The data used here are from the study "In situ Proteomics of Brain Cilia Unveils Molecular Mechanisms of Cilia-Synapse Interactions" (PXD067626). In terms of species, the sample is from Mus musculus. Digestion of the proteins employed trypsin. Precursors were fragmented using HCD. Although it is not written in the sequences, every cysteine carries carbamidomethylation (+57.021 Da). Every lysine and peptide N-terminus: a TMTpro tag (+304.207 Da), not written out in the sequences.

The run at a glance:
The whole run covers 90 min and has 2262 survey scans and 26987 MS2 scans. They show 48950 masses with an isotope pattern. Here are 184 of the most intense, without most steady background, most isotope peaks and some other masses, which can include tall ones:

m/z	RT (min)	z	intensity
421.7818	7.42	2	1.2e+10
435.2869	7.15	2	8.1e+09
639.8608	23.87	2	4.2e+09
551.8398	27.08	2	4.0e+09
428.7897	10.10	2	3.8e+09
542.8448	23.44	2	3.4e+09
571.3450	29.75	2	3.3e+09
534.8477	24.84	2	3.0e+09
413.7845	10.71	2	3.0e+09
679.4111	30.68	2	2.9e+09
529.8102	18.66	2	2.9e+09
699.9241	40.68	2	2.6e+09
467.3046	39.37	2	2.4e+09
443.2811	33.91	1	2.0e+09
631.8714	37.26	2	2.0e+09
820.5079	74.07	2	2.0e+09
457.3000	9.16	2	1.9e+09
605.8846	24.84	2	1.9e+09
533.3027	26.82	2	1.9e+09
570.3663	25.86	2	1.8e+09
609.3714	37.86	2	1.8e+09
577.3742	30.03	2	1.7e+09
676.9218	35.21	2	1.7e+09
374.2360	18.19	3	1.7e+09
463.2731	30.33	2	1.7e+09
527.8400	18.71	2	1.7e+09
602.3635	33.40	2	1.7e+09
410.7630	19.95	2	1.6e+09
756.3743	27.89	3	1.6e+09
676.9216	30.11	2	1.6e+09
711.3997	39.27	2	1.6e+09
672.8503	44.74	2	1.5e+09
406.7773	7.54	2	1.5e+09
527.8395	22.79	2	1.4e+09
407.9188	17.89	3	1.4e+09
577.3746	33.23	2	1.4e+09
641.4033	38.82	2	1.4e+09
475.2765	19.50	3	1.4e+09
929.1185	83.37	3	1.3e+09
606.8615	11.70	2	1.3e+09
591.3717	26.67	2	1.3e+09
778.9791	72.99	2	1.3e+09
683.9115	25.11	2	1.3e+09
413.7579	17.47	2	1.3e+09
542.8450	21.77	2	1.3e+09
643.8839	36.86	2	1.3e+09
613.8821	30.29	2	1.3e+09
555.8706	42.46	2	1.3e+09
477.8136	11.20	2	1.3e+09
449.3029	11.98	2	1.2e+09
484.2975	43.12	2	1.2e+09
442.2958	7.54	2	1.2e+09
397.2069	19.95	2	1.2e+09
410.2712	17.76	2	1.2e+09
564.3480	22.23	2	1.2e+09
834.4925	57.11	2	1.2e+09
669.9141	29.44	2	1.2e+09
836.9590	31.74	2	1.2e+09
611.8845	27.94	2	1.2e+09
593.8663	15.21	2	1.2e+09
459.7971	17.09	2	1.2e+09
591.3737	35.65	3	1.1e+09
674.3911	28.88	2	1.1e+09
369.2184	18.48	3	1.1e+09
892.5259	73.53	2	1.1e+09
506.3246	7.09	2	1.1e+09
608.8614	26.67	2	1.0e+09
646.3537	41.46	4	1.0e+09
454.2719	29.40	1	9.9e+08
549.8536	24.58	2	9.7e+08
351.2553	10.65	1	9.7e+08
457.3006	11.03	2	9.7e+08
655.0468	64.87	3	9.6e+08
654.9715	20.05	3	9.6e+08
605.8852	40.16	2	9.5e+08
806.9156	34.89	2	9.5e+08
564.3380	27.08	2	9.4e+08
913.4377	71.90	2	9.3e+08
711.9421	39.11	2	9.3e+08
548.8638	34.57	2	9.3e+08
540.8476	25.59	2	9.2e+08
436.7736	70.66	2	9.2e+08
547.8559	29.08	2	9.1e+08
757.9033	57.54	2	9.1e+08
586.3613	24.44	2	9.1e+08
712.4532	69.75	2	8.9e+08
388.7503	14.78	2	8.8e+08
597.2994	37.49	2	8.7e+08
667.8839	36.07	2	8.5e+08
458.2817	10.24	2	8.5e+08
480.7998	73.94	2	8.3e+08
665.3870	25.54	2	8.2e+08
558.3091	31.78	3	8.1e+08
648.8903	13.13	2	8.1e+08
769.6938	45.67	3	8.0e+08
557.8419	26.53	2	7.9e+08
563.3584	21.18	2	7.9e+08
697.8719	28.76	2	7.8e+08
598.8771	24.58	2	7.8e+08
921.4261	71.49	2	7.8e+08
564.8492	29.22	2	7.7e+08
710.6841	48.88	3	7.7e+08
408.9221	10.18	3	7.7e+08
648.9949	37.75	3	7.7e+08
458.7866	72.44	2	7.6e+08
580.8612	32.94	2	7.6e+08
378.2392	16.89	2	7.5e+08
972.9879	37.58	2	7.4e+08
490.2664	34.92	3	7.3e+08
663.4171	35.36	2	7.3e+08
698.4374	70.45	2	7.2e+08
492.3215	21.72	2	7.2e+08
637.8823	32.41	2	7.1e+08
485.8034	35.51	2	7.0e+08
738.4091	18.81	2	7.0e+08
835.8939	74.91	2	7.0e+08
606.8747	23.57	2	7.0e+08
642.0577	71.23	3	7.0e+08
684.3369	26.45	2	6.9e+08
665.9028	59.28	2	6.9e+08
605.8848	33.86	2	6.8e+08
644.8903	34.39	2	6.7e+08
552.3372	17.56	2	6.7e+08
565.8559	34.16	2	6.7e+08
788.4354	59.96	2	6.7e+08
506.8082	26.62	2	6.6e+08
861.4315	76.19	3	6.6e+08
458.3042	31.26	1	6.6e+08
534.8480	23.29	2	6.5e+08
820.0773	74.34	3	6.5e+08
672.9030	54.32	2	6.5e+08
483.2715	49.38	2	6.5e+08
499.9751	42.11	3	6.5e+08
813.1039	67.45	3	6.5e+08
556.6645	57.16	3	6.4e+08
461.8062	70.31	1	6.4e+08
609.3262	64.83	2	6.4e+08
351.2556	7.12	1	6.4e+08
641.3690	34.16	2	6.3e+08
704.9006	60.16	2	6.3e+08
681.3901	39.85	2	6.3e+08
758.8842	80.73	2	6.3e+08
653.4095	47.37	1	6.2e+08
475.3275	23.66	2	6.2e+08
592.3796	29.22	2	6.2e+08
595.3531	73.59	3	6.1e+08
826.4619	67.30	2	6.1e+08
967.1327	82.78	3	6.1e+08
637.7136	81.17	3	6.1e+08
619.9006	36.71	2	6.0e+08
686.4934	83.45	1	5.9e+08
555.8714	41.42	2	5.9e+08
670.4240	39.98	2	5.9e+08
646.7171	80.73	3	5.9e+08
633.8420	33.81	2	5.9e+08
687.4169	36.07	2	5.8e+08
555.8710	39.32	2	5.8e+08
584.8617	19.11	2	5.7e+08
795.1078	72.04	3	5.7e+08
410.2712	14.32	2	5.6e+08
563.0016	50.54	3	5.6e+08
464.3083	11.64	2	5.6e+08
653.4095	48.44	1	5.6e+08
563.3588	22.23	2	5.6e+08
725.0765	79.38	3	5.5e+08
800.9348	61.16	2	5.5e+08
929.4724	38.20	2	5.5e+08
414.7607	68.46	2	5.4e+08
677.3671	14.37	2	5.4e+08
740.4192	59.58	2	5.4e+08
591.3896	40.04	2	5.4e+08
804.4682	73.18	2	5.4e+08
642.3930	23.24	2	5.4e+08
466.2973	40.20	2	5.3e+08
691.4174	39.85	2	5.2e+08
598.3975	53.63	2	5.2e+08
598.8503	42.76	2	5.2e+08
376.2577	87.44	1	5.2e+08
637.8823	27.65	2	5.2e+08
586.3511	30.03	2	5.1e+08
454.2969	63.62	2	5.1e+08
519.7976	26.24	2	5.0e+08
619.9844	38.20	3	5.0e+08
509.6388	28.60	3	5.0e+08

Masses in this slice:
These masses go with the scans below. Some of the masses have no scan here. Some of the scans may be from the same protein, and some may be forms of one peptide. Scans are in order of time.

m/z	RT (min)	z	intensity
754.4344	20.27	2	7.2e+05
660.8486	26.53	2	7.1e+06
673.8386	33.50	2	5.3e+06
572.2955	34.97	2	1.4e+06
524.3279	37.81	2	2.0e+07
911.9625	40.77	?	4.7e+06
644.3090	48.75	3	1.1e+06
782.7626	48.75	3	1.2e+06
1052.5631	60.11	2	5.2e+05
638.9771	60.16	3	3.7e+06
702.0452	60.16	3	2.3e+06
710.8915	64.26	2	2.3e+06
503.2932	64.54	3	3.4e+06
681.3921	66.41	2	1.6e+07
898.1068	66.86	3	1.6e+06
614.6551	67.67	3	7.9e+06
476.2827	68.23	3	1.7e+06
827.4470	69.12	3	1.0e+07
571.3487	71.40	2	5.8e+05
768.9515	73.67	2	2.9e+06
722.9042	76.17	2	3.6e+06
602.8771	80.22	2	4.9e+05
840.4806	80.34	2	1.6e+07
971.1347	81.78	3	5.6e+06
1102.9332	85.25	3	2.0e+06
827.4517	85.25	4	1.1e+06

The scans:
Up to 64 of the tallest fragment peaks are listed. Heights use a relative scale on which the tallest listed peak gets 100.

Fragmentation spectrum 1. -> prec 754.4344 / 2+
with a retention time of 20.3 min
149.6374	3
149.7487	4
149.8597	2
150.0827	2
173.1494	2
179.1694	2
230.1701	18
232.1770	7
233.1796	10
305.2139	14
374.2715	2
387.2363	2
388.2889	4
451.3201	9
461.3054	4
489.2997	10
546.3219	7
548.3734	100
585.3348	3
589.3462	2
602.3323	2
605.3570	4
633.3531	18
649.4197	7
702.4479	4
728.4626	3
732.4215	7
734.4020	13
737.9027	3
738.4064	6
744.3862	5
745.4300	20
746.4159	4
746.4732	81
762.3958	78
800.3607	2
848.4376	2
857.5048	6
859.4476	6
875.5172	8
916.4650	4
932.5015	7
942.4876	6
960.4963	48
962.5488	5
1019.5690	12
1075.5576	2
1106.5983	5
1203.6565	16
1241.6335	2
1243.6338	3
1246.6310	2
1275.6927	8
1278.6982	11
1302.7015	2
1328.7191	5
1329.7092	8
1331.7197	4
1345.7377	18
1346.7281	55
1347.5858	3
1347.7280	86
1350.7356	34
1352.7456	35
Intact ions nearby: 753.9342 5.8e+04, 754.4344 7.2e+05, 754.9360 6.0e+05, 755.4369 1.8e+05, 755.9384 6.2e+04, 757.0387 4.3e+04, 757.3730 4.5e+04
Call: PSGSEPTPK (prob. 99%)
From: Electrogenic aspartate/glutamate antiporter SLC25A12, mitochondrial (Slc25a12, Q8BH59)
Peak labels: {"305.2139": "cleaved tag", "374.2715": "a1", "451.3201": "y1", "461.3054": "a2", "489.2997": "b2", "546.3219": "b3", "548.3734": "y2", "605.3570": "a4", "633.3531": "b4", "649.4197": "y3", "728.4626": "y4-H2O", "734.4020": "a5", "744.3862": "b5-H2O", "745.4300": "p-H2O++", "746.4732": "y4", "762.3958": "b5", "857.5048": "y5-H2O", "859.4476": "b6", "875.5172": "y5", "932.5015": "a7", "942.4876": "b7-H2O", "960.4963": "b7", "962.5488": "y6", "1019.5690": "y7", "1106.5983": "y8"}

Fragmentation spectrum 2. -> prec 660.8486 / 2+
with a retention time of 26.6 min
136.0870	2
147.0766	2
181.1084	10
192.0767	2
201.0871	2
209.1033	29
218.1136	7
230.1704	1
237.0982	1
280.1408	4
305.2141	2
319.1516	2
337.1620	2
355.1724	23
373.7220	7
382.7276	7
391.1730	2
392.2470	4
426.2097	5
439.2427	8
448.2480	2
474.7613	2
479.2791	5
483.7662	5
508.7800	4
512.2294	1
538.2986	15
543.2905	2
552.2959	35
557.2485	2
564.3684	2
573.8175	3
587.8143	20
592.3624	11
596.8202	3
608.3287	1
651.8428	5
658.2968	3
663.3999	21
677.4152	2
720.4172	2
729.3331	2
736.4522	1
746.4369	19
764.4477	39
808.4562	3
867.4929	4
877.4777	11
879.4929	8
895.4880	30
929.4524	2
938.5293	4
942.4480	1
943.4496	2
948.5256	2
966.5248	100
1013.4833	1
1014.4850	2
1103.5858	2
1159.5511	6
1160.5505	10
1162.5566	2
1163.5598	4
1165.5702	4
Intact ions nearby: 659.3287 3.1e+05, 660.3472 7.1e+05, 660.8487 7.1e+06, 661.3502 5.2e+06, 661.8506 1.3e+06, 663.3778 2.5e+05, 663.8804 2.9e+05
Call: SSLATMAHAQ (prob. 99%)
From: 2-oxoglutarate dehydrogenase complex component E1 (Ogdh, Q60597)
Peak labels: {"147.0766": "y1", "181.1084": "internal AH-CO", "201.0871": "y2-NH3", "209.1033": "internal AH", "218.1136": "y2", "280.1408": "internal AHA", "305.2141": "cleaved tag", "337.1620": "y3-H2O", "355.1724": "y3", "392.2470": "b1", "426.2097": "y4", "479.2791": "b2", "543.2905": "b8-H2O++", "552.2959": "b8++", "557.2485": "y5", "564.3684": "a3", "587.8143": "b9++", "592.3624": "b3", "651.8428": "p-H2O++", "658.2968": "y6", "663.3999": "b4", "729.3331": "y7", "736.4522": "a5", "746.4369": "b5-H2O", "764.4477": "b5", "867.4929": "a6", "877.4777": "b6-H2O", "895.4880": "b6", "929.4524": "y9", "938.5293": "a7", "966.5248": "b7", "1103.5858": "b8"}

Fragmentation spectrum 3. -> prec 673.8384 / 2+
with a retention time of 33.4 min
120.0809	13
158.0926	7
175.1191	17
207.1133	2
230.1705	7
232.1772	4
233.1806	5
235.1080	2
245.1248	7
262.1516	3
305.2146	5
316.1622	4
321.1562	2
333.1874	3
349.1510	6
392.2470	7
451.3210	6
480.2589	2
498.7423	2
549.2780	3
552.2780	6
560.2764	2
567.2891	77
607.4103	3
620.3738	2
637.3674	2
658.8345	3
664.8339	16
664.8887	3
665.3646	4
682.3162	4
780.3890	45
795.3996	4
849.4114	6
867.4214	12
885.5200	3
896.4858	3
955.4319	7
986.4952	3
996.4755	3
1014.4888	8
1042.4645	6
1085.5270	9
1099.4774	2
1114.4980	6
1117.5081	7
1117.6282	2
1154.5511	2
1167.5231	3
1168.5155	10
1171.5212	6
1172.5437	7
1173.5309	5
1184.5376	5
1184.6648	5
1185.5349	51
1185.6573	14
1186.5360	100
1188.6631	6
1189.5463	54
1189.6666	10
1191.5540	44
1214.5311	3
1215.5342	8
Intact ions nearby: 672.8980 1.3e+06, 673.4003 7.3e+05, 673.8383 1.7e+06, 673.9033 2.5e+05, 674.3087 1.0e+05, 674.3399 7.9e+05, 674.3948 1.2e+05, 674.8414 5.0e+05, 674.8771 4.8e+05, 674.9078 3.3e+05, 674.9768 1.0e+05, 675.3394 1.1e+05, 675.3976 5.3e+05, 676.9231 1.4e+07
Call: SCLDSFASR (prob. 99%)
From: Chaperone Ric-8A (Ric8a, Q3TIR3)
Peak labels: {"120.0809": "immonium F", "158.0926": "y1-NH3", "175.1191": "y1", "207.1133": "internal SF-CO", "235.1080": "internal SF", "245.1248": "y2-NH3", "262.1516": "y2", "305.2146": "cleaved tag", "316.1622": "y3-NH3", "333.1874": "y3", "392.2470": "b1", "480.2589": "y4", "549.2780": "y5-H2O", "552.2780": "b2", "567.2891": "y5", "637.3674": "a3", "664.8339": "p-H2O++", "665.3646": "b3", "682.3162": "y6", "780.3890": "b4", "795.3996": "y7", "849.4114": "b5-H2O", "867.4214": "b5", "955.4319": "y8", "986.4952": "a6", "996.4755": "b6-H2O", "1014.4888": "b6", "1085.5270": "b7", "1154.5511": "b8-H2O"}

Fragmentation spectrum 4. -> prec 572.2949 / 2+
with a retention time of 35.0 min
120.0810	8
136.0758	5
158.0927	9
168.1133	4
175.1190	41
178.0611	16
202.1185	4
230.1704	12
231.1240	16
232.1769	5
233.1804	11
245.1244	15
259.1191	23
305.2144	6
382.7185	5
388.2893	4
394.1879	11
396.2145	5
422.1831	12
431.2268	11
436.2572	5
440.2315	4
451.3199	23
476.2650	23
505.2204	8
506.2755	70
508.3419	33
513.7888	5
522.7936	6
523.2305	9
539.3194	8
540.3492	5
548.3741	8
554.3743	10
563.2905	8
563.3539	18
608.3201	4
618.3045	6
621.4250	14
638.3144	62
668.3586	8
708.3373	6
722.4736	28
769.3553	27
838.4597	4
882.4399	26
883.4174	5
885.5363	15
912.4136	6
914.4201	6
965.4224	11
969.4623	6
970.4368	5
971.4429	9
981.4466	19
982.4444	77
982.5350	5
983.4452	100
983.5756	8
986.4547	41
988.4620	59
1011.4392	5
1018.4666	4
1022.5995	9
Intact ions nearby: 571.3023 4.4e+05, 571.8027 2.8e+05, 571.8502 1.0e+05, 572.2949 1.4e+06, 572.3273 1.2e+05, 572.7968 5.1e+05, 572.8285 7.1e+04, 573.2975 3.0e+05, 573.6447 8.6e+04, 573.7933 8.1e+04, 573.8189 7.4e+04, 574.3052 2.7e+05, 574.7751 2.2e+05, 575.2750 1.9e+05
Call: MSDMLSR (prob. 90%)
From: DDB1- and CUL4-associated factor 6 (Dcaf6, Q9DC22)
Peak labels: {"158.0927": "y1-NH3", "175.1190": "y1", "245.1244": "y2-NH3", "305.2144": "cleaved tag", "436.2572": "b1", "506.2755": "y4", "563.2905": "p-H2O++", "638.3144": "b3", "708.3373": "y6", "769.3553": "b4", "882.4399": "b5", "969.4623": "b6"}

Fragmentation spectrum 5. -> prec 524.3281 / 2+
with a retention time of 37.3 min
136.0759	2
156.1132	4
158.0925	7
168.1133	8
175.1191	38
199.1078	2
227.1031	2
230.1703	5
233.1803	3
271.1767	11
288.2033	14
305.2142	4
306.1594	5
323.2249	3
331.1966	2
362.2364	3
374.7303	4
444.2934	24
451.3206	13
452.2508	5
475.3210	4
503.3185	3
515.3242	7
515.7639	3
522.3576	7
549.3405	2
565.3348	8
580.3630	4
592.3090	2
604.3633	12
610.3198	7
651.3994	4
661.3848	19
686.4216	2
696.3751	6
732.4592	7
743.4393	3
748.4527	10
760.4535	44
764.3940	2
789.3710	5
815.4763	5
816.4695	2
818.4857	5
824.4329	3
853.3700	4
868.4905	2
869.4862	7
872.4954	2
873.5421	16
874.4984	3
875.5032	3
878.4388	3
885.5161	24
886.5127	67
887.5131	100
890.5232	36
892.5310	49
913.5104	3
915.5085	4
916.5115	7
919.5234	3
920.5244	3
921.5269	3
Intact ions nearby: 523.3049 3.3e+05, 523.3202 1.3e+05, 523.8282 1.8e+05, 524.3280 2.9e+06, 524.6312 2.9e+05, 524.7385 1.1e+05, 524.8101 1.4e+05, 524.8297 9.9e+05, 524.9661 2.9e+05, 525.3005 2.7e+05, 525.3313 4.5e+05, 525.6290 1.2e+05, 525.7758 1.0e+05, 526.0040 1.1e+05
Call: GLEGVIR (prob. 99%)
From: Phospholipase D2 (Pld2, P97813)
Peak labels: {"158.0925": "y1-NH3", "175.1191": "y1", "271.1767": "y2-NH3", "288.2033": "y2", "305.2142": "cleaved tag", "362.2364": "b1", "444.2934": "y4", "475.3210": "b2", "515.3242": "p-H2O++", "604.3633": "b3", "661.3848": "b4", "686.4216": "y6", "732.4592": "a5", "760.4535": "b5", "873.5421": "b6"}

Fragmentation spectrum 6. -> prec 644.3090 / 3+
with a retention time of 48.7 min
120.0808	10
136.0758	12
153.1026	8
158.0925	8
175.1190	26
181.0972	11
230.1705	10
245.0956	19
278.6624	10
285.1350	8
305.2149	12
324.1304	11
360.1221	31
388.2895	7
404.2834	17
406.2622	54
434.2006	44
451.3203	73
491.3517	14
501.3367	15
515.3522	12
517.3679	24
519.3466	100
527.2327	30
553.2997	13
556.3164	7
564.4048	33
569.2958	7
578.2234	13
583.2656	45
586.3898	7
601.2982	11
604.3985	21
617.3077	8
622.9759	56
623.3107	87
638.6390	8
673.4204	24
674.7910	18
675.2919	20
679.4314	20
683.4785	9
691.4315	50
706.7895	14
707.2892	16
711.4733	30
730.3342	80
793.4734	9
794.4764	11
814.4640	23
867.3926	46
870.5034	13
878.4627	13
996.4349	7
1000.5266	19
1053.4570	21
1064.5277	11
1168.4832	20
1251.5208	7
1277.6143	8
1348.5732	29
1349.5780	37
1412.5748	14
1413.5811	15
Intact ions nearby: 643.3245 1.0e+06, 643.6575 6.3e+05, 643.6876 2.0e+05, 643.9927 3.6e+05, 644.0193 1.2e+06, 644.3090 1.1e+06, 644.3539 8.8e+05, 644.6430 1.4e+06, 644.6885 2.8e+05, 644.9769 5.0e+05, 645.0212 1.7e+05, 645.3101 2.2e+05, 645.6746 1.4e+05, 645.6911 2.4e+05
Call: TIPM[+15.9949]DGEHFCFTR (prob. 99%)
From: Aldehyde dehydrogenase X, mitochondrial (Aldh1b1, Q9CZS1)
Peak labels: {"120.0808": "immonium F", "158.0925": "y1-NH3", "175.1190": "y1", "245.0956": "internal PM[+15.9949]", "285.1350": "internal HF", "305.2149": "cleaved tag", "324.1304": "internal GEH", "360.1221": "internal PM[+15.9949]D", "406.2622": "b1", "434.2006": "y6++", "491.3517": "a2", "501.3367": "b2-H2O", "519.3466": "b2", "527.2327": "y8++", "583.2656": "y4", "601.2982": "b8++", "622.9759": "p-CH4SO+++", "623.3107": "p-CH4SO+++ isotope", "638.6390": "p-NH3+++", "674.7910": "y11-CH4SO++", "675.2919": "y11-CH4SO++ isotope", "706.7895": "y11++", "707.2892": "y11++ isotope", "730.3342": "y5", "814.4640": "b5-CH4SO", "867.3926": "y6", "878.4627": "b5", "996.4349": "y7", "1000.5266": "b7-CH4SO", "1053.4570": "y8", "1064.5277": "b7", "1168.4832": "y9", "1251.5208": "y10-CH4SO", "1348.5732": "y11-CH4SO", "1349.5780": "y11-CH4SO isotope", "1412.5748": "y11", "1413.5811": "y11 isotope"}

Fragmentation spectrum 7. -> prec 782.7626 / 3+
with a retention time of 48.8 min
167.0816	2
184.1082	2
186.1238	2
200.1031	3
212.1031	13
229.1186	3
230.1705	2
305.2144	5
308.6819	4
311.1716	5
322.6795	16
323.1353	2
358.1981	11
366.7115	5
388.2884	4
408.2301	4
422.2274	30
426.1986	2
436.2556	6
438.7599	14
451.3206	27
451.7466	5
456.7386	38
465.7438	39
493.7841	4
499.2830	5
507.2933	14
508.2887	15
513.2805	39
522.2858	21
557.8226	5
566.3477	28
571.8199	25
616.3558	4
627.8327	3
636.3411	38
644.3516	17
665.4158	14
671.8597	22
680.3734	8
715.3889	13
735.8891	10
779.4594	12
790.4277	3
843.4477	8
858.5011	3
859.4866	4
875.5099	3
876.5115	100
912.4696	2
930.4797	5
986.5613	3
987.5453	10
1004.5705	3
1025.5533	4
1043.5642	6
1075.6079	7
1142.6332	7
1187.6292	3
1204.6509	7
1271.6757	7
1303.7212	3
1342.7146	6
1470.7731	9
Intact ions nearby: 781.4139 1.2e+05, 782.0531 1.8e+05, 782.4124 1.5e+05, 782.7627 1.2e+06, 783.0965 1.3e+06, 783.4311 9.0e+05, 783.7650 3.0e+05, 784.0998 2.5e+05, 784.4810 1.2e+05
Call: MAHAQSLVEAQPNVDK (prob. 99%)
From: 2-oxoglutarate dehydrogenase complex component E1 (Ogdh, Q60597)
Peak labels: {"184.1082": "internal PN-CO", "200.1031": "internal AQ", "212.1031": "internal PN", "229.1186": "internal VE", "305.2144": "cleaved tag", "311.1716": "internal PNV", "322.6795": "b3++", "358.1981": "b4++", "422.2274": "b5++", "426.1986": "internal EAQP", "436.2556": "b1", "438.7599": "y5++", "451.3206": "y1", "456.7386": "b6-H2O++", "465.7438": "b6++", "493.7841": "y6-H2O++", "507.2933": "b2", "513.2805": "b7-H2O++", "522.2858": "b7++", "566.3477": "y2", "571.8199": "b8++", "616.3558": "a3", "627.8327": "b9-NH3++", "636.3411": "b9++", "644.3516": "b3", "665.4158": "y3", "671.8597": "b10++", "715.3889": "b4", "735.8891": "b11++", "779.4594": "y4", "843.4477": "b5", "858.5011": "y5-H2O", "859.4866": "y5-NH3", "876.5115": "y5", "912.4696": "b6-H2O", "930.4797": "b6", "986.5613": "y6-H2O", "987.5453": "y6-NH3", "1004.5705": "y6", "1025.5533": "b7-H2O", "1043.5642": "b7", "1075.6079": "y7", "1142.6332": "b8", "1187.6292": "y8-NH3", "1204.6509": "y8", "1271.6757": "b9", "1303.7212": "y9", "1342.7146": "b10", "1470.7731": "b11"}

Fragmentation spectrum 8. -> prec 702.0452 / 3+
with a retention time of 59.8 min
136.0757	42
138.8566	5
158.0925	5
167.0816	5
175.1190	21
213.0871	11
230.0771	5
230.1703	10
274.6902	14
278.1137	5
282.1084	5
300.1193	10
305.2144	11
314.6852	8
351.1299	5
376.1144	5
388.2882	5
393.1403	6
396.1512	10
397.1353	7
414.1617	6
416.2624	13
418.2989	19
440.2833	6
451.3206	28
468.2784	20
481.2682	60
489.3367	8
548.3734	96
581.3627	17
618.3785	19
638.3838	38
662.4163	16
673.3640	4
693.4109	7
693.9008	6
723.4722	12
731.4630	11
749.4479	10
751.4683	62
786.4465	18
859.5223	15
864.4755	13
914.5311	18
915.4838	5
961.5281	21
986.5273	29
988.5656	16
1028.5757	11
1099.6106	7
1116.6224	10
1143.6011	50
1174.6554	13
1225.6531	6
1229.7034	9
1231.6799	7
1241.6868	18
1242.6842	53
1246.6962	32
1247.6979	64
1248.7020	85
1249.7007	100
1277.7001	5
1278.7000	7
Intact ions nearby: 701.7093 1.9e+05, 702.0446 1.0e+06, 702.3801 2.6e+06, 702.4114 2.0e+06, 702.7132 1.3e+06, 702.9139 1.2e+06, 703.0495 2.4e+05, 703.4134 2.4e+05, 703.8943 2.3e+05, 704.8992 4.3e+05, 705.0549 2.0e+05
Call: YLGLYNDPN[+0.9840]SNPK (prob. 99%)
From: Electrogenic aspartate/glutamate antiporter SLC25A12, mitochondrial (Slc25a12, Q8BH59)
Peak labels: {"136.0757": "immonium Y", "213.0871": "internal DP", "230.0771": "internal ND", "274.6902": "y2++", "278.1137": "internal YN", "282.1084": "internal PN[+0.9840]S-H2O", "300.1193": "internal PN[+0.9840]S", "305.2144": "cleaved tag", "393.1403": "internal YND", "414.1617": "internal PN[+0.9840]SN", "440.2833": "a1", "451.3206": "y1", "468.2784": "b1", "481.2682": "y6++", "548.3734": "y2", "581.3627": "b2", "638.3838": "b3", "662.4163": "y3", "723.4722": "a4", "749.4479": "y4", "751.4683": "b4", "864.4755": "y5", "914.5311": "b5", "961.5281": "y6", "1028.5757": "b6", "1143.6011": "b7"}

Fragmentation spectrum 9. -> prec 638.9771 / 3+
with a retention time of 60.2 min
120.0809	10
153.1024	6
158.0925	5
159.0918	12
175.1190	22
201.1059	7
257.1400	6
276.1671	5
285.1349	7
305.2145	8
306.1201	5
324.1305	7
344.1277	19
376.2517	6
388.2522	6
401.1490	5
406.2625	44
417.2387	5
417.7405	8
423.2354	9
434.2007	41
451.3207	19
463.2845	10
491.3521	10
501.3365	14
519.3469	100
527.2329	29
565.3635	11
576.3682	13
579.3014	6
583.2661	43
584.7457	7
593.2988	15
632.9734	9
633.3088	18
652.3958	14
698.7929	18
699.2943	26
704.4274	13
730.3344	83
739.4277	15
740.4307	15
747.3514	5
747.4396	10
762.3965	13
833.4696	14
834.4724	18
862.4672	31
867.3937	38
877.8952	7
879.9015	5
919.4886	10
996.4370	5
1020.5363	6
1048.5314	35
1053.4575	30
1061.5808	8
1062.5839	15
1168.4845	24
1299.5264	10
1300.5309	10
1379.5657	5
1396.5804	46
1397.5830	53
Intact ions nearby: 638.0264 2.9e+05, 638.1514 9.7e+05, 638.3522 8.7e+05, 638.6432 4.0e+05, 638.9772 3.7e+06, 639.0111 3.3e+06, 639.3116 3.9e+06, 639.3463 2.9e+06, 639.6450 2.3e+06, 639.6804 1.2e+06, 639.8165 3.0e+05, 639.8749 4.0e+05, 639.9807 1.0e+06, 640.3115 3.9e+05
Relative to scan 6, this peptide measures about 16.00 Da lighter. Shared peaks include that scan's y4, y5, y6, y6++, y7, y8, y8++ and y9. Moved by the same mass, divided by the ion's charge: scan 6's b5 to 862.4672, b7 to 1048.5314, b8++ to 593.2988, y11 to 1396.5804, y11++ to 698.7929.
Call: TIPMDGEHFCFTR (prob. 99%)
From: Aldehyde dehydrogenase X, mitochondrial (Aldh1b1, Q9CZS1)
Peak labels: {"120.0809": "immonium F", "158.0925": "y1-NH3", "175.1190": "y1", "257.1400": "internal HF-CO", "276.1671": "y2", "285.1349": "internal HF", "305.2145": "cleaved tag", "306.1201": "internal GEH-H2O", "324.1305": "internal GEH", "344.1277": "internal PMD", "401.1490": "internal PMDG", "406.2625": "b1", "423.2354": "y3", "434.2007": "y6++", "491.3521": "a2", "501.3365": "b2-H2O", "519.3469": "b2", "527.2329": "y8++", "583.2661": "y4", "584.7457": "y9++", "593.2988": "b8++", "632.9734": "p-H2O+++", "633.3088": "p-H2O+++ isotope", "698.7929": "y11++", "699.2943": "y11++ isotope", "730.3344": "y5", "747.4396": "b4", "834.4724": "a5", "862.4672": "b5", "867.3937": "y6", "919.4886": "b6", "996.4370": "y7", "1020.5363": "a7", "1048.5314": "b7", "1053.4575": "y8", "1168.4845": "y9", "1299.5264": "y10", "1300.5309": "y10 isotope", "1396.5804": "y11", "1397.5830": "y11 isotope"}
Apparently also in the isolation window: ASLQELDLSSNK (3+), giving y1 451.3207, b2 463.2845, y2 565.3635, b3 576.3682, y3 652.3958, b4 704.4274, y4 739.4277, b5 833.4696, b7 1061.5808

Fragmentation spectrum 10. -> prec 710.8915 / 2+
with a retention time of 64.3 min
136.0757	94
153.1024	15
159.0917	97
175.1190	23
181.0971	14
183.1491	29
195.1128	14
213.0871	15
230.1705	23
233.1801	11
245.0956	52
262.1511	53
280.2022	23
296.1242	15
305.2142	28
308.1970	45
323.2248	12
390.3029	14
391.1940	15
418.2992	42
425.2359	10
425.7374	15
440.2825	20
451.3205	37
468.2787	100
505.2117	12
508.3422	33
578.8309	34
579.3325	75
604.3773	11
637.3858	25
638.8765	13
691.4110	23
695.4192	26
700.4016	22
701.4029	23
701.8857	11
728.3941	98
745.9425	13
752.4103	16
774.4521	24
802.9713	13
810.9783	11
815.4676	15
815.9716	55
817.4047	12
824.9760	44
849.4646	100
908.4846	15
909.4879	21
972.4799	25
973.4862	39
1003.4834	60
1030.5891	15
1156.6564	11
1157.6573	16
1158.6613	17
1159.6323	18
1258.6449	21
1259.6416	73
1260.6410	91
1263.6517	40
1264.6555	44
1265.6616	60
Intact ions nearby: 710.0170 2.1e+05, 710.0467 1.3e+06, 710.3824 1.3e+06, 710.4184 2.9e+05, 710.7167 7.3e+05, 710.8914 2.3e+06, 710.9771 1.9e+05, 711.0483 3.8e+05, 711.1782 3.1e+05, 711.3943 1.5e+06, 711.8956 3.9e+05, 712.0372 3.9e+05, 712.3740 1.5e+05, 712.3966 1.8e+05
Call: IWSPLEESR (prob. 99%)
From: DDB1- and CUL4-associated factor 6 (Dcaf6, Q9DC22)
Peak labels: {"159.0917": "immonium W", "175.1190": "y1", "262.1511": "y2", "305.2142": "cleaved tag", "390.3029": "a1", "391.1940": "y3", "418.2992": "b1", "604.3773": "b2", "691.4110": "b3", "701.8857": "p-H2O++", "817.4047": "y7", "1003.4834": "y8", "1030.5891": "b6", "1159.6323": "b7"}

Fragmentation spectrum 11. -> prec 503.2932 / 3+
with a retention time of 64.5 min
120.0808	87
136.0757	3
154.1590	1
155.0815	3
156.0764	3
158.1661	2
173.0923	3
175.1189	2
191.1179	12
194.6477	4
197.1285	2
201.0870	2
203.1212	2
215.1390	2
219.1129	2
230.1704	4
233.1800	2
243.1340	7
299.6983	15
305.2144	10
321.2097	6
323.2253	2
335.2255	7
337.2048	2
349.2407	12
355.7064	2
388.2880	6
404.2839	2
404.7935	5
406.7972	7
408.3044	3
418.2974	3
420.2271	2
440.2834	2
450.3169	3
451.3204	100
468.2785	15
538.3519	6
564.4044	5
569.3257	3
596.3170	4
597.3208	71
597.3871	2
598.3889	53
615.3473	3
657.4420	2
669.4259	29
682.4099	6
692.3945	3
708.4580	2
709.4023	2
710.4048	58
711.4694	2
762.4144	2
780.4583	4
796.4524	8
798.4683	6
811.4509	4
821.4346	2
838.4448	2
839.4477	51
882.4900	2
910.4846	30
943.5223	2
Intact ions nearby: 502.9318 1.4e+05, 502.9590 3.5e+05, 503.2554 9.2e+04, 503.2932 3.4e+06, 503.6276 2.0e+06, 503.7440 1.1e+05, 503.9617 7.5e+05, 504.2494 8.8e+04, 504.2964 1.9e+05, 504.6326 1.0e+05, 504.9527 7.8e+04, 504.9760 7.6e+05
Call: YELEAFK (prob. 99%)
From: Hsp90 co-chaperone Cdc37 (Cdc37, Q61081)
Peak labels: {"120.0808": "immonium F", "136.0757": "immonium Y", "173.0923": "internal EA-CO", "191.1179": "internal AF-CO", "201.0870": "internal EA", "215.1390": "internal EL-CO", "219.1129": "internal AF", "243.1340": "internal EL", "299.6983": "y2++", "305.2144": "cleaved tag", "440.2834": "a1", "451.3204": "y1", "468.2785": "b1", "569.3257": "a2", "597.3208": "b2", "598.3889": "y2", "669.4259": "y3", "682.4099": "a3", "692.3945": "b3-H2O", "710.4048": "b3", "780.4583": "y4-H2O", "798.4683": "y4", "811.4509": "a4", "821.4346": "b4-H2O", "839.4477": "b4", "882.4900": "a5", "910.4846": "b5"}

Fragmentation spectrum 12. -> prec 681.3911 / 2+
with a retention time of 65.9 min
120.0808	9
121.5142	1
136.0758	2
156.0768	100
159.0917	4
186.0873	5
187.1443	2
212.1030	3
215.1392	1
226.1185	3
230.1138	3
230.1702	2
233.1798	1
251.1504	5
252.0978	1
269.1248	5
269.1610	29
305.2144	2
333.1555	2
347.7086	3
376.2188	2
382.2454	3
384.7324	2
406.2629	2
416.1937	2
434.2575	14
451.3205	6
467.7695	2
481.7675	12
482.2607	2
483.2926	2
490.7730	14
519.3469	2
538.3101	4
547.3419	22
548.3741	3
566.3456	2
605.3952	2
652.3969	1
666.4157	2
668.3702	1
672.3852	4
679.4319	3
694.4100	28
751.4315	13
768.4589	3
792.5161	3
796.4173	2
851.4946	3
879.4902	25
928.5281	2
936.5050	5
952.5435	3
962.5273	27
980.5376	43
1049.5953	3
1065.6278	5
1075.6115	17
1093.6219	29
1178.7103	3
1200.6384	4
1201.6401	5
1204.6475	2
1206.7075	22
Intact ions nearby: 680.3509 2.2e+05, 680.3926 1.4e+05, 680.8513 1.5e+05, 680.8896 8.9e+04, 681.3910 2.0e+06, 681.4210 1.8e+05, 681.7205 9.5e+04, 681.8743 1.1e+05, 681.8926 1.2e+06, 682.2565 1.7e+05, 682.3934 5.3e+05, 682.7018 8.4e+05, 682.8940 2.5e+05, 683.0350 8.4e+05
Call: EIFGQTIIH (prob. 99%)
From: Electrogenic aspartate/glutamate antiporter SLC25A12, mitochondrial (Slc25a12, Q8BH59)
Peak labels: {"120.0808": "immonium F", "156.0768": "y1", "186.0873": "internal GQ", "187.1443": "internal TI-CO", "212.1030": "internal QT-H2O", "215.1392": "internal TI", "230.1138": "internal QT", "251.1504": "y2-H2O", "269.1610": "y2", "305.2144": "cleaved tag", "333.1555": "internal FGQ", "382.2454": "y3", "406.2629": "a1", "434.2575": "b1", "483.2926": "y4", "519.3469": "a2", "547.3419": "b2", "666.4157": "a3", "668.3702": "y6", "672.3852": "p-H2O++", "694.4100": "b3", "751.4315": "b4", "851.4946": "a5", "879.4902": "b5", "928.5281": "y8", "952.5435": "a6", "962.5273": "b6-H2O", "980.5376": "b6", "1065.6278": "a7", "1075.6115": "b7-H2O", "1093.6219": "b7", "1178.7103": "a8", "1206.7075": "b8"}

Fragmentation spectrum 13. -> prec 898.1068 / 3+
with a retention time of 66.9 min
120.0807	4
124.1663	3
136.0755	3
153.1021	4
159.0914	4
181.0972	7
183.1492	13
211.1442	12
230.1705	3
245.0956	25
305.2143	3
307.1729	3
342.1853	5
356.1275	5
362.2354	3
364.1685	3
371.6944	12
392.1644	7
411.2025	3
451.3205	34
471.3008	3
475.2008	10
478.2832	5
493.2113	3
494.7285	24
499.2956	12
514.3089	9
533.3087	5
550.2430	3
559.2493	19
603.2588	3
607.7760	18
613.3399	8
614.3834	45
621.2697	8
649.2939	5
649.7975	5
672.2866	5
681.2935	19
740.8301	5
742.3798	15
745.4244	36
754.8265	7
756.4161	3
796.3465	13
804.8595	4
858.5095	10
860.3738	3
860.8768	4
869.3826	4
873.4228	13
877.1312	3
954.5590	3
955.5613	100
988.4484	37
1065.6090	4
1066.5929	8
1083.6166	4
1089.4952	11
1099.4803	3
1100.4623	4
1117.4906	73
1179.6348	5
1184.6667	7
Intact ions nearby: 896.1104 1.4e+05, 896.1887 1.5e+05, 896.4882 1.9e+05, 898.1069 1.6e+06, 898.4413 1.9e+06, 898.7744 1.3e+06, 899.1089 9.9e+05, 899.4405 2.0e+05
Call: GHNEMDEPM[+15.9949]FTQPLMYK (prob. 99%)
From: 2-oxoglutarate dehydrogenase complex component E1 (Ogdh, Q60597)
Peak labels: {"120.0807": "immonium F", "136.0755": "immonium Y", "183.1492": "internal PL-CO", "211.1442": "internal PL", "245.0956": "internal PM[+15.9949]", "305.2143": "cleaved tag", "307.1729": "b3++", "342.1853": "internal PLM", "362.2354": "b1", "371.6944": "b4++", "392.1644": "internal PM[+15.9949]F", "451.3205": "y1", "471.3008": "a2", "478.2832": "y5++", "493.2113": "internal PM[+15.9949]FT", "494.7285": "b6++", "499.2956": "b2", "550.2430": "b7-H2O++", "559.2493": "b7++", "607.7760": "b8++", "613.3399": "b3", "614.3834": "y2", "621.2697": "internal PM[+15.9949]FTQ", "672.2866": "b9-H2O++", "681.2935": "b9++", "742.3798": "b4", "745.4244": "y3", "754.8265": "b10++", "796.3465": "b11-H2O++", "858.5095": "y4", "860.3738": "b12-H2O++", "860.8768": "b12-H2O++ isotope", "869.3826": "b12++", "873.4228": "b5", "955.5613": "y5", "988.4484": "b6", "1066.5929": "y6-NH3", "1083.6166": "y6", "1089.4952": "a7", "1099.4803": "b7-H2O", "1100.4623": "b7-NH3", "1117.4906": "b7", "1184.6667": "y7"}

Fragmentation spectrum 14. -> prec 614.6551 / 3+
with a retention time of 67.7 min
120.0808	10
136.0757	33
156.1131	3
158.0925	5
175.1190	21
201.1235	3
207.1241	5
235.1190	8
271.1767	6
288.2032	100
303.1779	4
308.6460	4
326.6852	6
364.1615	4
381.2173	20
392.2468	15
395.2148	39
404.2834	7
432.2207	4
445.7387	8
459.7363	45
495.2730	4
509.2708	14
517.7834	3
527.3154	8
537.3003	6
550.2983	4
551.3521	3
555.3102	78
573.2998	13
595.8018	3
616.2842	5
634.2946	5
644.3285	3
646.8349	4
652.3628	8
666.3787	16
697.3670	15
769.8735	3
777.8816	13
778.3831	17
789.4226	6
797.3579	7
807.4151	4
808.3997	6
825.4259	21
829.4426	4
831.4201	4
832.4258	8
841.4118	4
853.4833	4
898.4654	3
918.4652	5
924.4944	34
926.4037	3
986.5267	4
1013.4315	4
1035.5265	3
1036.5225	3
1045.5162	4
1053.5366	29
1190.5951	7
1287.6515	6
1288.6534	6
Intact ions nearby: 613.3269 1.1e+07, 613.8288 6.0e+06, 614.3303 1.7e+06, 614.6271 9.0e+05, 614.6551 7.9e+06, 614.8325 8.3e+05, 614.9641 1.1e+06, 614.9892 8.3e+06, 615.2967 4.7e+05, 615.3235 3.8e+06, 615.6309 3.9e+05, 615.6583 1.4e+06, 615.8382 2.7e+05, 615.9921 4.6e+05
Call: SYPHEVQFFDLR (prob. 99%)
From: Chaperone Ric-8A (Ric8a, Q3TIR3)
Peak labels: {"120.0808": "immonium F", "136.0757": "immonium Y", "158.0925": "y1-NH3", "175.1190": "y1", "207.1241": "internal PH-CO", "235.1190": "internal PH", "271.1767": "y2-NH3", "288.2032": "y2", "364.1615": "internal PHE", "392.2468": "b1", "395.2148": "b4++", "459.7363": "b5++", "509.2708": "b6++", "527.3154": "a2", "537.3003": "b2-H2O", "550.2983": "y4", "555.3102": "b2", "573.2998": "b7++", "595.8018": "y9++", "644.3285": "y10++", "646.8349": "b8++", "652.3628": "b3", "697.3670": "y5", "777.8816": "b10++", "778.3831": "b10++ isotope", "789.4226": "b4", "807.4151": "y6-H2O", "808.3997": "y6-NH3", "825.4259": "y6", "918.4652": "b5", "924.4944": "y7", "1035.5265": "y8-H2O", "1036.5225": "y8-H2O isotope", "1053.5366": "y8", "1190.5951": "y9", "1287.6515": "y10", "1288.6534": "y10 isotope"}

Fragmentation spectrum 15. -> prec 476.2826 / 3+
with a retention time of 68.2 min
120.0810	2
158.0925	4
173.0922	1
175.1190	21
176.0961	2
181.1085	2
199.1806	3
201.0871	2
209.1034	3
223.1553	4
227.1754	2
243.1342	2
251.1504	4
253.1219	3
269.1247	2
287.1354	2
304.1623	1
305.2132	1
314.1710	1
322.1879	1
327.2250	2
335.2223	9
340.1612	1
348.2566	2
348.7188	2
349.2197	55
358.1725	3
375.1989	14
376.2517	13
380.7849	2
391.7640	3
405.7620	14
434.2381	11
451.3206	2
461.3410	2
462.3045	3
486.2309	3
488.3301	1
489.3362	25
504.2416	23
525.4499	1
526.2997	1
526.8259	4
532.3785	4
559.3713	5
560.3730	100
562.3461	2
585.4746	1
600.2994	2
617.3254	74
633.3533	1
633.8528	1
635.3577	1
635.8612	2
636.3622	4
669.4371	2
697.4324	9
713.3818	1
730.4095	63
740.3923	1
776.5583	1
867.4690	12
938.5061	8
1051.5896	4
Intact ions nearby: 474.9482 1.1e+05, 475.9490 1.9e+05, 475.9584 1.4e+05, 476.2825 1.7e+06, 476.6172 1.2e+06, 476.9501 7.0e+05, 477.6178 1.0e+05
Call: ALAHLLEAER (prob. 99%)
From: ProSAAS (Pcsk1n, Q9QXV0)
Peak labels: {"158.0925": "y1-NH3", "173.0922": "internal EA-CO", "175.1190": "y1", "181.1085": "internal AH-CO", "199.1806": "internal LL-CO", "201.0871": "internal EA", "209.1034": "internal AH", "223.1553": "internal HL-CO", "227.1754": "internal LL", "243.1342": "internal LE", "251.1504": "internal HL", "287.1354": "y2-NH3", "304.1623": "y2", "305.2132": "cleaved tag", "314.1710": "internal LEA", "322.1879": "internal LAH", "348.2566": "a1", "349.2197": "b4++", "358.1725": "y3-NH3", "375.1989": "y3", "376.2517": "b1", "405.7620": "b5++", "434.2381": "y7++", "461.3410": "a2", "462.3045": "b6++", "486.2309": "y4-H2O", "489.3362": "b2", "504.2416": "y4", "526.2997": "y9++", "526.8259": "b7++", "532.3785": "a3", "560.3730": "b3", "562.3461": "b8++", "600.2994": "y5-NH3", "617.3254": "y5", "669.4371": "a4", "697.4324": "b4", "713.3818": "y6-NH3", "730.4095": "y6", "867.4690": "y7", "938.5061": "y8", "1051.5896": "y9"}

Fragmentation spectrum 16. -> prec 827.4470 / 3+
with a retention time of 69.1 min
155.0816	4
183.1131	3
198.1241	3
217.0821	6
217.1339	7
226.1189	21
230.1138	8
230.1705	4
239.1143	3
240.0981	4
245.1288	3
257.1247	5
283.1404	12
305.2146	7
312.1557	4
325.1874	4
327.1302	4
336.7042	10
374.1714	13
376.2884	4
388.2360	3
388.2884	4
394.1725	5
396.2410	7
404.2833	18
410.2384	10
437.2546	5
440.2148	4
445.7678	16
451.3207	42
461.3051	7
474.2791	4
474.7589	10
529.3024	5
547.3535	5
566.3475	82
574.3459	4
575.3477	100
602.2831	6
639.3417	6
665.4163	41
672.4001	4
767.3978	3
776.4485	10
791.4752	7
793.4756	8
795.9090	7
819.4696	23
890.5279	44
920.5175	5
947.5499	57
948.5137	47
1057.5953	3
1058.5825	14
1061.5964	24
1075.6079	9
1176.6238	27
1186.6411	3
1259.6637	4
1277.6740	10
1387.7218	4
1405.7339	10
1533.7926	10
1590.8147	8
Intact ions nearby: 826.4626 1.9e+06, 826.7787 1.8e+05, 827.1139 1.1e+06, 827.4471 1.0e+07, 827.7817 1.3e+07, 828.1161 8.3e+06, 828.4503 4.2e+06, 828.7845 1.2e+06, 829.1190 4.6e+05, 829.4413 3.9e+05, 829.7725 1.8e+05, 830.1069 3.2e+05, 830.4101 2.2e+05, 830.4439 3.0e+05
Call: VGNPFELDTQQGPQVDK (prob. 99%)
From: Aldehyde dehydrogenase X, mitochondrial (Aldh1b1, Q9CZS1)
Peak labels: {"155.0816": "internal GP", "198.1241": "internal PQ-CO", "217.0821": "internal DT", "217.1339": "internal PF-CO", "226.1189": "internal PQ", "230.1138": "internal TQ", "245.1288": "internal PF", "257.1247": "internal QQ", "283.1404": "internal QGP", "305.2146": "cleaved tag", "325.1874": "internal PQV", "374.1714": "internal PFE", "376.2884": "a1", "388.2360": "y4-H2O++", "404.2833": "b1", "437.2546": "y5-NH3++", "440.2148": "internal PQVD", "445.7678": "y5++", "451.3207": "y1", "461.3051": "b2", "474.2791": "y6++", "529.3024": "y7-H2O++", "547.3535": "a3", "566.3475": "y2", "575.3477": "b3", "602.2831": "internal PFELD", "665.4163": "y3", "672.4001": "b4", "776.4485": "y4-NH3", "791.4752": "a5", "793.4756": "y4", "819.4696": "b5", "890.5279": "y5", "920.5175": "a6", "947.5499": "y6", "948.5137": "b6", "1057.5953": "y7-H2O", "1058.5825": "y7-NH3", "1061.5964": "b7", "1075.6079": "y7", "1176.6238": "b8", "1186.6411": "y8-NH3", "1259.6637": "b9-H2O", "1277.6740": "b9", "1387.7218": "b10-H2O", "1405.7339": "b10", "1533.7926": "b11", "1590.8147": "b12"}

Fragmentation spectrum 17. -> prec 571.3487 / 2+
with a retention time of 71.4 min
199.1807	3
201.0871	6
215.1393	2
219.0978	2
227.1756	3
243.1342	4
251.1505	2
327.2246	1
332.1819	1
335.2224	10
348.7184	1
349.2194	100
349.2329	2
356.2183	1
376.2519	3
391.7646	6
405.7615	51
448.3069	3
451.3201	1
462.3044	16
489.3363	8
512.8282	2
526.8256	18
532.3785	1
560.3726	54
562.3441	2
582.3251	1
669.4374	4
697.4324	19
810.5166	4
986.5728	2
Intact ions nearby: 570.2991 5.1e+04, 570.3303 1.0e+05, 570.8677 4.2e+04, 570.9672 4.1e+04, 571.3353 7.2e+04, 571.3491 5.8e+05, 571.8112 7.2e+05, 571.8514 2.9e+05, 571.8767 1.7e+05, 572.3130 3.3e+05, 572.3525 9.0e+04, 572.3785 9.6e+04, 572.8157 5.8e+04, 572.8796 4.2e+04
Compared with scan 15, the neutral mass is about 285.14 Da lighter. The peaks in common include that scan's b1, b2, b3, b4, b4++, b5++, b6++ and b7++. Moved by the same mass: scan 15's y4 to 219.0978 (y2 here), y5 to 332.1819 (y3 here), y7 to 582.3251 (y5 here).
Call: ALAHLLEA (prob. 99%)
From: ProSAAS (Pcsk1n, Q9QXV0)
Peak labels: {"199.1807": "internal LL-CO", "201.0871": "y2-H2O", "215.1393": "internal LE-CO", "219.0978": "y2", "227.1756": "internal LL", "243.1342": "internal LE", "251.1505": "internal HL", "332.1819": "y3", "349.2194": "b4++", "356.2183": "internal LLE", "376.2519": "b1", "405.7615": "b5++", "462.3044": "b6++", "489.3363": "b2", "526.8256": "b7++", "532.3785": "a3", "560.3726": "b3", "562.3441": "p-H2O++", "582.3251": "y5", "669.4374": "a4", "697.4324": "b4", "810.5166": "b5"}

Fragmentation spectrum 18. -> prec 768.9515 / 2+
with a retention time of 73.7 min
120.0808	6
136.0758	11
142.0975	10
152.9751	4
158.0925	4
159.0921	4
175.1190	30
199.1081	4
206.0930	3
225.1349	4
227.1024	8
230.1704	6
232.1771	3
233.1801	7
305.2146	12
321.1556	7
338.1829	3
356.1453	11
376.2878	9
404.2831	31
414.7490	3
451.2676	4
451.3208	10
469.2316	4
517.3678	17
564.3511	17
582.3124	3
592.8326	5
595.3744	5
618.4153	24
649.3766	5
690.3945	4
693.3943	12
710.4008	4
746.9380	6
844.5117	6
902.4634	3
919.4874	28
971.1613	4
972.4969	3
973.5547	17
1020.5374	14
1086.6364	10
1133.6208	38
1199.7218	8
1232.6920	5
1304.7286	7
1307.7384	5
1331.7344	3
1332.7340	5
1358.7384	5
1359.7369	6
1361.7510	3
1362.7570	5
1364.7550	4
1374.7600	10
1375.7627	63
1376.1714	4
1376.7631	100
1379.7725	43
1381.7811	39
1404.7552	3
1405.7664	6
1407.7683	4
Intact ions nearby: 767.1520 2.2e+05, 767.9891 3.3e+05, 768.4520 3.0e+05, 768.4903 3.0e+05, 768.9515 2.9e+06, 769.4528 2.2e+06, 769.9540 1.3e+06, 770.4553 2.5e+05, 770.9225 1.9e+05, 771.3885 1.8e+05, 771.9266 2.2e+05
Call: VLTPEELLYR (prob. 99%)
From: Small G protein signaling modulator 3 (Sgsm3, Q8VCZ6)
Peak labels: {"136.0758": "immonium Y", "158.0925": "y1-NH3", "175.1190": "y1", "305.2146": "cleaved tag", "321.1556": "y2-NH3", "338.1829": "y2", "356.1453": "internal PEE", "376.2878": "a1", "404.2831": "b1", "451.2676": "y3", "469.2316": "internal PEEL", "517.3678": "b2", "564.3511": "y4", "582.3124": "internal PEELL", "618.4153": "b3", "693.3943": "y5", "844.5117": "b5", "902.4634": "y7-NH3", "919.4874": "y7", "973.5547": "b6", "1020.5374": "y8", "1086.6364": "b7", "1133.6208": "y9", "1199.7218": "b8"}

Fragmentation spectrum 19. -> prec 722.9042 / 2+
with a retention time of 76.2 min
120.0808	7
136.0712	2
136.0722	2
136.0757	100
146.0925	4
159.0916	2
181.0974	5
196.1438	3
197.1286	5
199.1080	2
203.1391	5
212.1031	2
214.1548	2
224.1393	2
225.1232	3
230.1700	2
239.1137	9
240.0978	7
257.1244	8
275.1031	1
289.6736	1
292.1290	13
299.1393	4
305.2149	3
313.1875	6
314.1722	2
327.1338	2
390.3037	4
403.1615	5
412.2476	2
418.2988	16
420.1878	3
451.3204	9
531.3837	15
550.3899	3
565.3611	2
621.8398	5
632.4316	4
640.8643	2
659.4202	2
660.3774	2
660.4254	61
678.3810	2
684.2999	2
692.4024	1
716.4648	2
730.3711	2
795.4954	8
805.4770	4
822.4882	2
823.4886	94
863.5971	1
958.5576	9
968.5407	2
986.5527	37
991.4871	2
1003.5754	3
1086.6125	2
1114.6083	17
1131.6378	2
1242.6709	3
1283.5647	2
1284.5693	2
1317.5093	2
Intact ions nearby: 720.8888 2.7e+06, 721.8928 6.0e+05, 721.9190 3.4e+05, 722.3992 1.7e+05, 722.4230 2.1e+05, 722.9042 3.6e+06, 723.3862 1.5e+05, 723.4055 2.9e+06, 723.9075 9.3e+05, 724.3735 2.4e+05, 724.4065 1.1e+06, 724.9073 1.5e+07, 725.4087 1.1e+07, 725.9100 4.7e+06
Call: LIEYYQQLA (prob. 99%)
From: Dynactin subunit 4 (Dctn4, Q8CBY8)
Peak labels: {"136.0757": "immonium Y", "203.1391": "y2", "257.1244": "internal QQ", "292.1290": "internal YQ", "299.1393": "internal YY-CO", "305.2149": "cleaved tag", "313.1875": "y3-H2O", "314.1722": "y3-NH3", "327.1338": "internal YY", "390.3037": "a1", "418.2988": "b1", "420.1878": "internal YQQ", "531.3837": "b2", "632.4316": "a3", "660.4254": "b3", "795.4954": "a4", "805.4770": "b4-H2O", "823.4886": "b4", "958.5576": "a5", "968.5407": "b5-H2O", "986.5527": "b5", "1086.6125": "a6", "1114.6083": "b6", "1242.6709": "b7"}

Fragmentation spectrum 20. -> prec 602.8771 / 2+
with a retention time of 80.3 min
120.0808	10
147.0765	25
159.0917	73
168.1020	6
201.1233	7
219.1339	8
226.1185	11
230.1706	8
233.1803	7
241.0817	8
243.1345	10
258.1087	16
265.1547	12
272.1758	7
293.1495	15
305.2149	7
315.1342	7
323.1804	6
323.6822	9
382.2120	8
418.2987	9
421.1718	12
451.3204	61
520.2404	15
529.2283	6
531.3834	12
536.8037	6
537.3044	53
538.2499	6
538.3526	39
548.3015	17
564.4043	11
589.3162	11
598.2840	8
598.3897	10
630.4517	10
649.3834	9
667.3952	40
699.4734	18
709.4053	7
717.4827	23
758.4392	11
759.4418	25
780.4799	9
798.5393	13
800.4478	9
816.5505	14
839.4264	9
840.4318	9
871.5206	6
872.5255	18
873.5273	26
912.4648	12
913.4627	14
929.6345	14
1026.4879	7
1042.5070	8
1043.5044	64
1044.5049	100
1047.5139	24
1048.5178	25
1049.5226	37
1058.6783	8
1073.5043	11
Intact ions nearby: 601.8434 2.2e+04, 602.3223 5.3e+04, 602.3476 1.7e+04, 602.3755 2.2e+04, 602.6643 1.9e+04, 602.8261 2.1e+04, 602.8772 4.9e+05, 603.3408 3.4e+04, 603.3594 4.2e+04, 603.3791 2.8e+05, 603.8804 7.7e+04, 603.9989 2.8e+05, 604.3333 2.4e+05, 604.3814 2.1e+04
Call: LLVSVLEQ (prob. 85%)
From: Chaperone Ric-8A (Ric8a, Q3TIR3)
Peak labels: {"147.0765": "y1", "258.1087": "y2-H2O", "305.2149": "cleaved tag", "418.2987": "b1", "531.3834": "b2", "630.4517": "b3", "699.4734": "b4-H2O", "717.4827": "b4", "798.5393": "b5-H2O", "816.5505": "b5", "929.6345": "b6", "1058.6783": "b7"}

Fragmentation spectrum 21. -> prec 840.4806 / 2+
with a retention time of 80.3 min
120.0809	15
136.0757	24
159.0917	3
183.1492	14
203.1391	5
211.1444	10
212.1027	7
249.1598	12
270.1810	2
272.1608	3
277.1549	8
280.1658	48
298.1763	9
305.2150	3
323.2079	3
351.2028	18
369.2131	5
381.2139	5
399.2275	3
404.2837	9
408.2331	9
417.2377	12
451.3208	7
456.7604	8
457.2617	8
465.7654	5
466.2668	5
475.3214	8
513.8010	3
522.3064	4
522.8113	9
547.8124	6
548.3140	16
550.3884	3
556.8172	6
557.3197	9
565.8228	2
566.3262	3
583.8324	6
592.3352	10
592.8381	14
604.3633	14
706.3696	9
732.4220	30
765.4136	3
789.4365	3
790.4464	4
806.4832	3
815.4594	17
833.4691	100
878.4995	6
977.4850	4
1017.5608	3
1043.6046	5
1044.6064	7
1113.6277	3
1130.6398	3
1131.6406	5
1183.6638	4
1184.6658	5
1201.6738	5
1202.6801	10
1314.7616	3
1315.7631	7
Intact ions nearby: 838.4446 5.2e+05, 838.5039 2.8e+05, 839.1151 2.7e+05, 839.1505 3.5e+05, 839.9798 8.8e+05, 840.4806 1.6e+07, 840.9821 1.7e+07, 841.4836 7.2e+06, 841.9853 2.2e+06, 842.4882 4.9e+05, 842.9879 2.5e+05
Call: VAEQTPLSALYLA (prob. 99%)
From: Aldehyde dehydrogenase X, mitochondrial (Aldh1b1, Q9CZS1)
Peak labels: {"136.0757": "immonium Y", "203.1391": "y2", "272.1608": "internal LSA", "280.1658": "internal PLS-H2O", "298.1763": "internal PLS", "305.2150": "cleaved tag", "369.2131": "internal PLSA", "399.2275": "internal TPLS", "404.2837": "b1", "475.3214": "b2", "604.3633": "b3", "732.4220": "b4", "815.4594": "b5-H2O", "833.4691": "b5", "1043.6046": "b7", "1044.6064": "b7 isotope", "1130.6398": "b8", "1183.6638": "b9-H2O", "1184.6658": "b9-H2O isotope", "1201.6738": "b9", "1314.7616": "b10"}

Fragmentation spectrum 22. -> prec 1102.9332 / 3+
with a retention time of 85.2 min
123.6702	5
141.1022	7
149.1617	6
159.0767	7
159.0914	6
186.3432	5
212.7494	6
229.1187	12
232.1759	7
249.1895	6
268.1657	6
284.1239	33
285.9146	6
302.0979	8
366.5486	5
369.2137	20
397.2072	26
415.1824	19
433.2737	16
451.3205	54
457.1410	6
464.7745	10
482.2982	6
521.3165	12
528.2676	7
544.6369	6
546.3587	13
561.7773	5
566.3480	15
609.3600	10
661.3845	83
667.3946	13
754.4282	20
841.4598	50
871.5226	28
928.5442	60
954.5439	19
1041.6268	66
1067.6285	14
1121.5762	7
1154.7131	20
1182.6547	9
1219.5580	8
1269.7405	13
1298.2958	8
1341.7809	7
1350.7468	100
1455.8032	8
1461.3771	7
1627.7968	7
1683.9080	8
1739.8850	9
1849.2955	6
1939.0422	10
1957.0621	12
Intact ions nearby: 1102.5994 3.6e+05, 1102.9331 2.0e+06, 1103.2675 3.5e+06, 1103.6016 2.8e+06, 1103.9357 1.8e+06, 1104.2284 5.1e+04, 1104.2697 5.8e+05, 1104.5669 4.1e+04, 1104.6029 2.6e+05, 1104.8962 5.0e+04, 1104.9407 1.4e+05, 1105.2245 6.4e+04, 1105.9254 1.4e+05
Call: QLDPLGILDADLDSSVPADIISSTDK (prob. 99%)
From: 2-oxoglutarate dehydrogenase complex component E1 (Ogdh, Q60597)
Peak labels: {"229.1187": "internal LD", "268.1657": "internal PLG", "284.1239": "internal PAD", "302.0979": "internal DAD", "397.2072": "internal PADI", "415.1824": "internal LDAD", "433.2737": "b1", "451.3205": "y1", "546.3587": "b2", "566.3480": "y2", "609.3600": "internal PLGILD", "661.3845": "b3", "667.3946": "y3", "754.4282": "y4", "841.4598": "y5", "871.5226": "b5", "928.5442": "b6", "954.5439": "y6", "1041.6268": "b7", "1067.6285": "y7", "1154.7131": "b8", "1182.6547": "y8", "1269.7405": "b9", "1350.7468": "y10", "1455.8032": "b11", "1683.9080": "b13", "1939.0422": "b16-H2O", "1957.0621": "b16"}

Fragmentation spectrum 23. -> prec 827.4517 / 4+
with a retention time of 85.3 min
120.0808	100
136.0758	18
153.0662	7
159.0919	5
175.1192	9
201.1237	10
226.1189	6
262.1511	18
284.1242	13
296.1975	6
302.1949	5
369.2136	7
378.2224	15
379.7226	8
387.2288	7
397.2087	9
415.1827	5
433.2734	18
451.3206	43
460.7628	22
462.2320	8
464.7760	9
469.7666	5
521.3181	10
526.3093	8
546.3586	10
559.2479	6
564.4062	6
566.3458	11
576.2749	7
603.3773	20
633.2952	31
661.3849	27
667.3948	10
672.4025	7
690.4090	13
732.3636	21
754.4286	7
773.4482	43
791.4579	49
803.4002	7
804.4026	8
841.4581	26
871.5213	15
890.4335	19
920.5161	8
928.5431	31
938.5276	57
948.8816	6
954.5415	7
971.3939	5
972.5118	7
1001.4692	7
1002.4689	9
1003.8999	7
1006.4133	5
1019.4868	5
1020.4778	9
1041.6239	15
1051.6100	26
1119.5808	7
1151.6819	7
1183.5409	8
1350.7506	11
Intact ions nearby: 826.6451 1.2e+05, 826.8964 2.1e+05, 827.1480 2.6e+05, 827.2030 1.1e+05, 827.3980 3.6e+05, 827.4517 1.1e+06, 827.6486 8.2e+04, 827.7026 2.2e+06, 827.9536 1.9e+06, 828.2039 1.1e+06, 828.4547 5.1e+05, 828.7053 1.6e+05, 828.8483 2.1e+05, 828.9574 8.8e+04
Same neutral mass as scan 22, at another charge and at about the same time. Recurring here: scan 22's b7, y1, y2, y3, y4, y5, y6 and y10.
Call: QLDPLGILDADLDSSVPADIISSTDK (prob. 99%)
From: 2-oxoglutarate dehydrogenase complex component E1 (Ogdh, Q60597)
Peak labels: {"284.1242": "internal PAD", "397.2087": "internal PADI", "415.1827": "internal LDAD", "433.2734": "b1", "451.3206": "y1", "546.3586": "b2", "566.3458": "y2", "661.3849": "b3", "667.3948": "y3", "754.4286": "y4", "841.4581": "y5", "871.5213": "b5", "928.5431": "b6", "954.5415": "y6", "1041.6239": "b7", "1350.7506": "y10"}

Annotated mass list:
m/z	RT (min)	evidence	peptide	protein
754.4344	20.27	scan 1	PSGSEPTPK	Slc25a12
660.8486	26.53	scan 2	SSLATMAHAQ	Ogdh
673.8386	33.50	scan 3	SCLDSFASR	Ric8a
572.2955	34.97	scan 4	MSDMLSR	Dcaf6
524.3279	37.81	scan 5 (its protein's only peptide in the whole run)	GLEGVIR	Pld2 (rests on one peptide)
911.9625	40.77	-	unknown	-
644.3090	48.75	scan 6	TIPM[+15.9949]DGEHFCFTR	Aldh1b1
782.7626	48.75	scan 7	MAHAQSLVEAQPNVDK	Ogdh
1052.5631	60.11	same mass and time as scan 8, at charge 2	YLGLYNDPN[+0.9840]SNPK	Slc25a12
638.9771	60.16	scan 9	TIPMDGEHFCFTR	Aldh1b1
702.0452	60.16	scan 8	YLGLYNDPN[+0.9840]SNPK	Slc25a12
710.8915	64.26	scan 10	IWSPLEESR	Dcaf6
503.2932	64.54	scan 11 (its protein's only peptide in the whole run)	YELEAFK	Cdc37 (rests on one peptide)
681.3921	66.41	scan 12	EIFGQTIIH	Slc25a12
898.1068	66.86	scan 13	GHNEMDEPM[+15.9949]FTQPLMYK	Ogdh
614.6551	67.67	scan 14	SYPHEVQFFDLR	Ric8a
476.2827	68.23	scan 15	ALAHLLEAER	Pcsk1n
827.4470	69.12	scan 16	VGNPFELDTQQGPQVDK	Aldh1b1
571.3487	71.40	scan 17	ALAHLLEA	Pcsk1n
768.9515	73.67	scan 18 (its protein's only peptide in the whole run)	VLTPEELLYR	Sgsm3 (rests on one peptide)
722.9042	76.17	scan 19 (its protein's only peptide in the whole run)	LIEYYQQLA	Dctn4 (rests on one peptide)
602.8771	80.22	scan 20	LLVSVLEQ	Ric8a
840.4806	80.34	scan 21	VAEQTPLSALYLA	Aldh1b1
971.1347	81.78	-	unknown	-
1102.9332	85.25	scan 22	QLDPLGILDADLDSSVPADIISSTDK	Ogdh
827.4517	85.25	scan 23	QLDPLGILDADLDSSVPADIISSTDK	Ogdh

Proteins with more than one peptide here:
- Scans 1, 8 and 12: 3 peptides of Electrogenic aspartate/glutamate antiporter SLC25A12, mitochondrial (Slc25a12, Q8BH59). These scans cover residues 43-55, 113-121 and 614-622 of its 677 residues.
- Scans 2, 7, 13, 22 and 23: 4 peptides of 2-oxoglutarate dehydrogenase complex component E1 (Ogdh, Q60597). These scans cover residues 102-122, 146-171 and 512-528 of its 1023 residues.
- Scans 3, 14 and 20: 3 peptides of Chaperone Ric-8A (Ric8a, Q3TIR3). These scans cover residues 49-56, 78-86 and 155-166 of its 530 residues.
- Scans 4 and 10: 2 peptides of DDB1- and CUL4-associated factor 6 (Dcaf6, Q9DC22). These scans cover residues 345-351 and 803-811 of its 876 residues.
- Scans 6, 9, 16 and 21: 3 peptides of Aldehyde dehydrogenase X, mitochondrial (Aldh1b1, Q9CZS1). These scans cover residues 162-174, 212-224 and 350-366 of its 519 residues.
- Scans 15 and 17: 2 peptides of ProSAAS (Pcsk1n, Q9QXV0). These scans cover residues 78-87 of its 258 residues.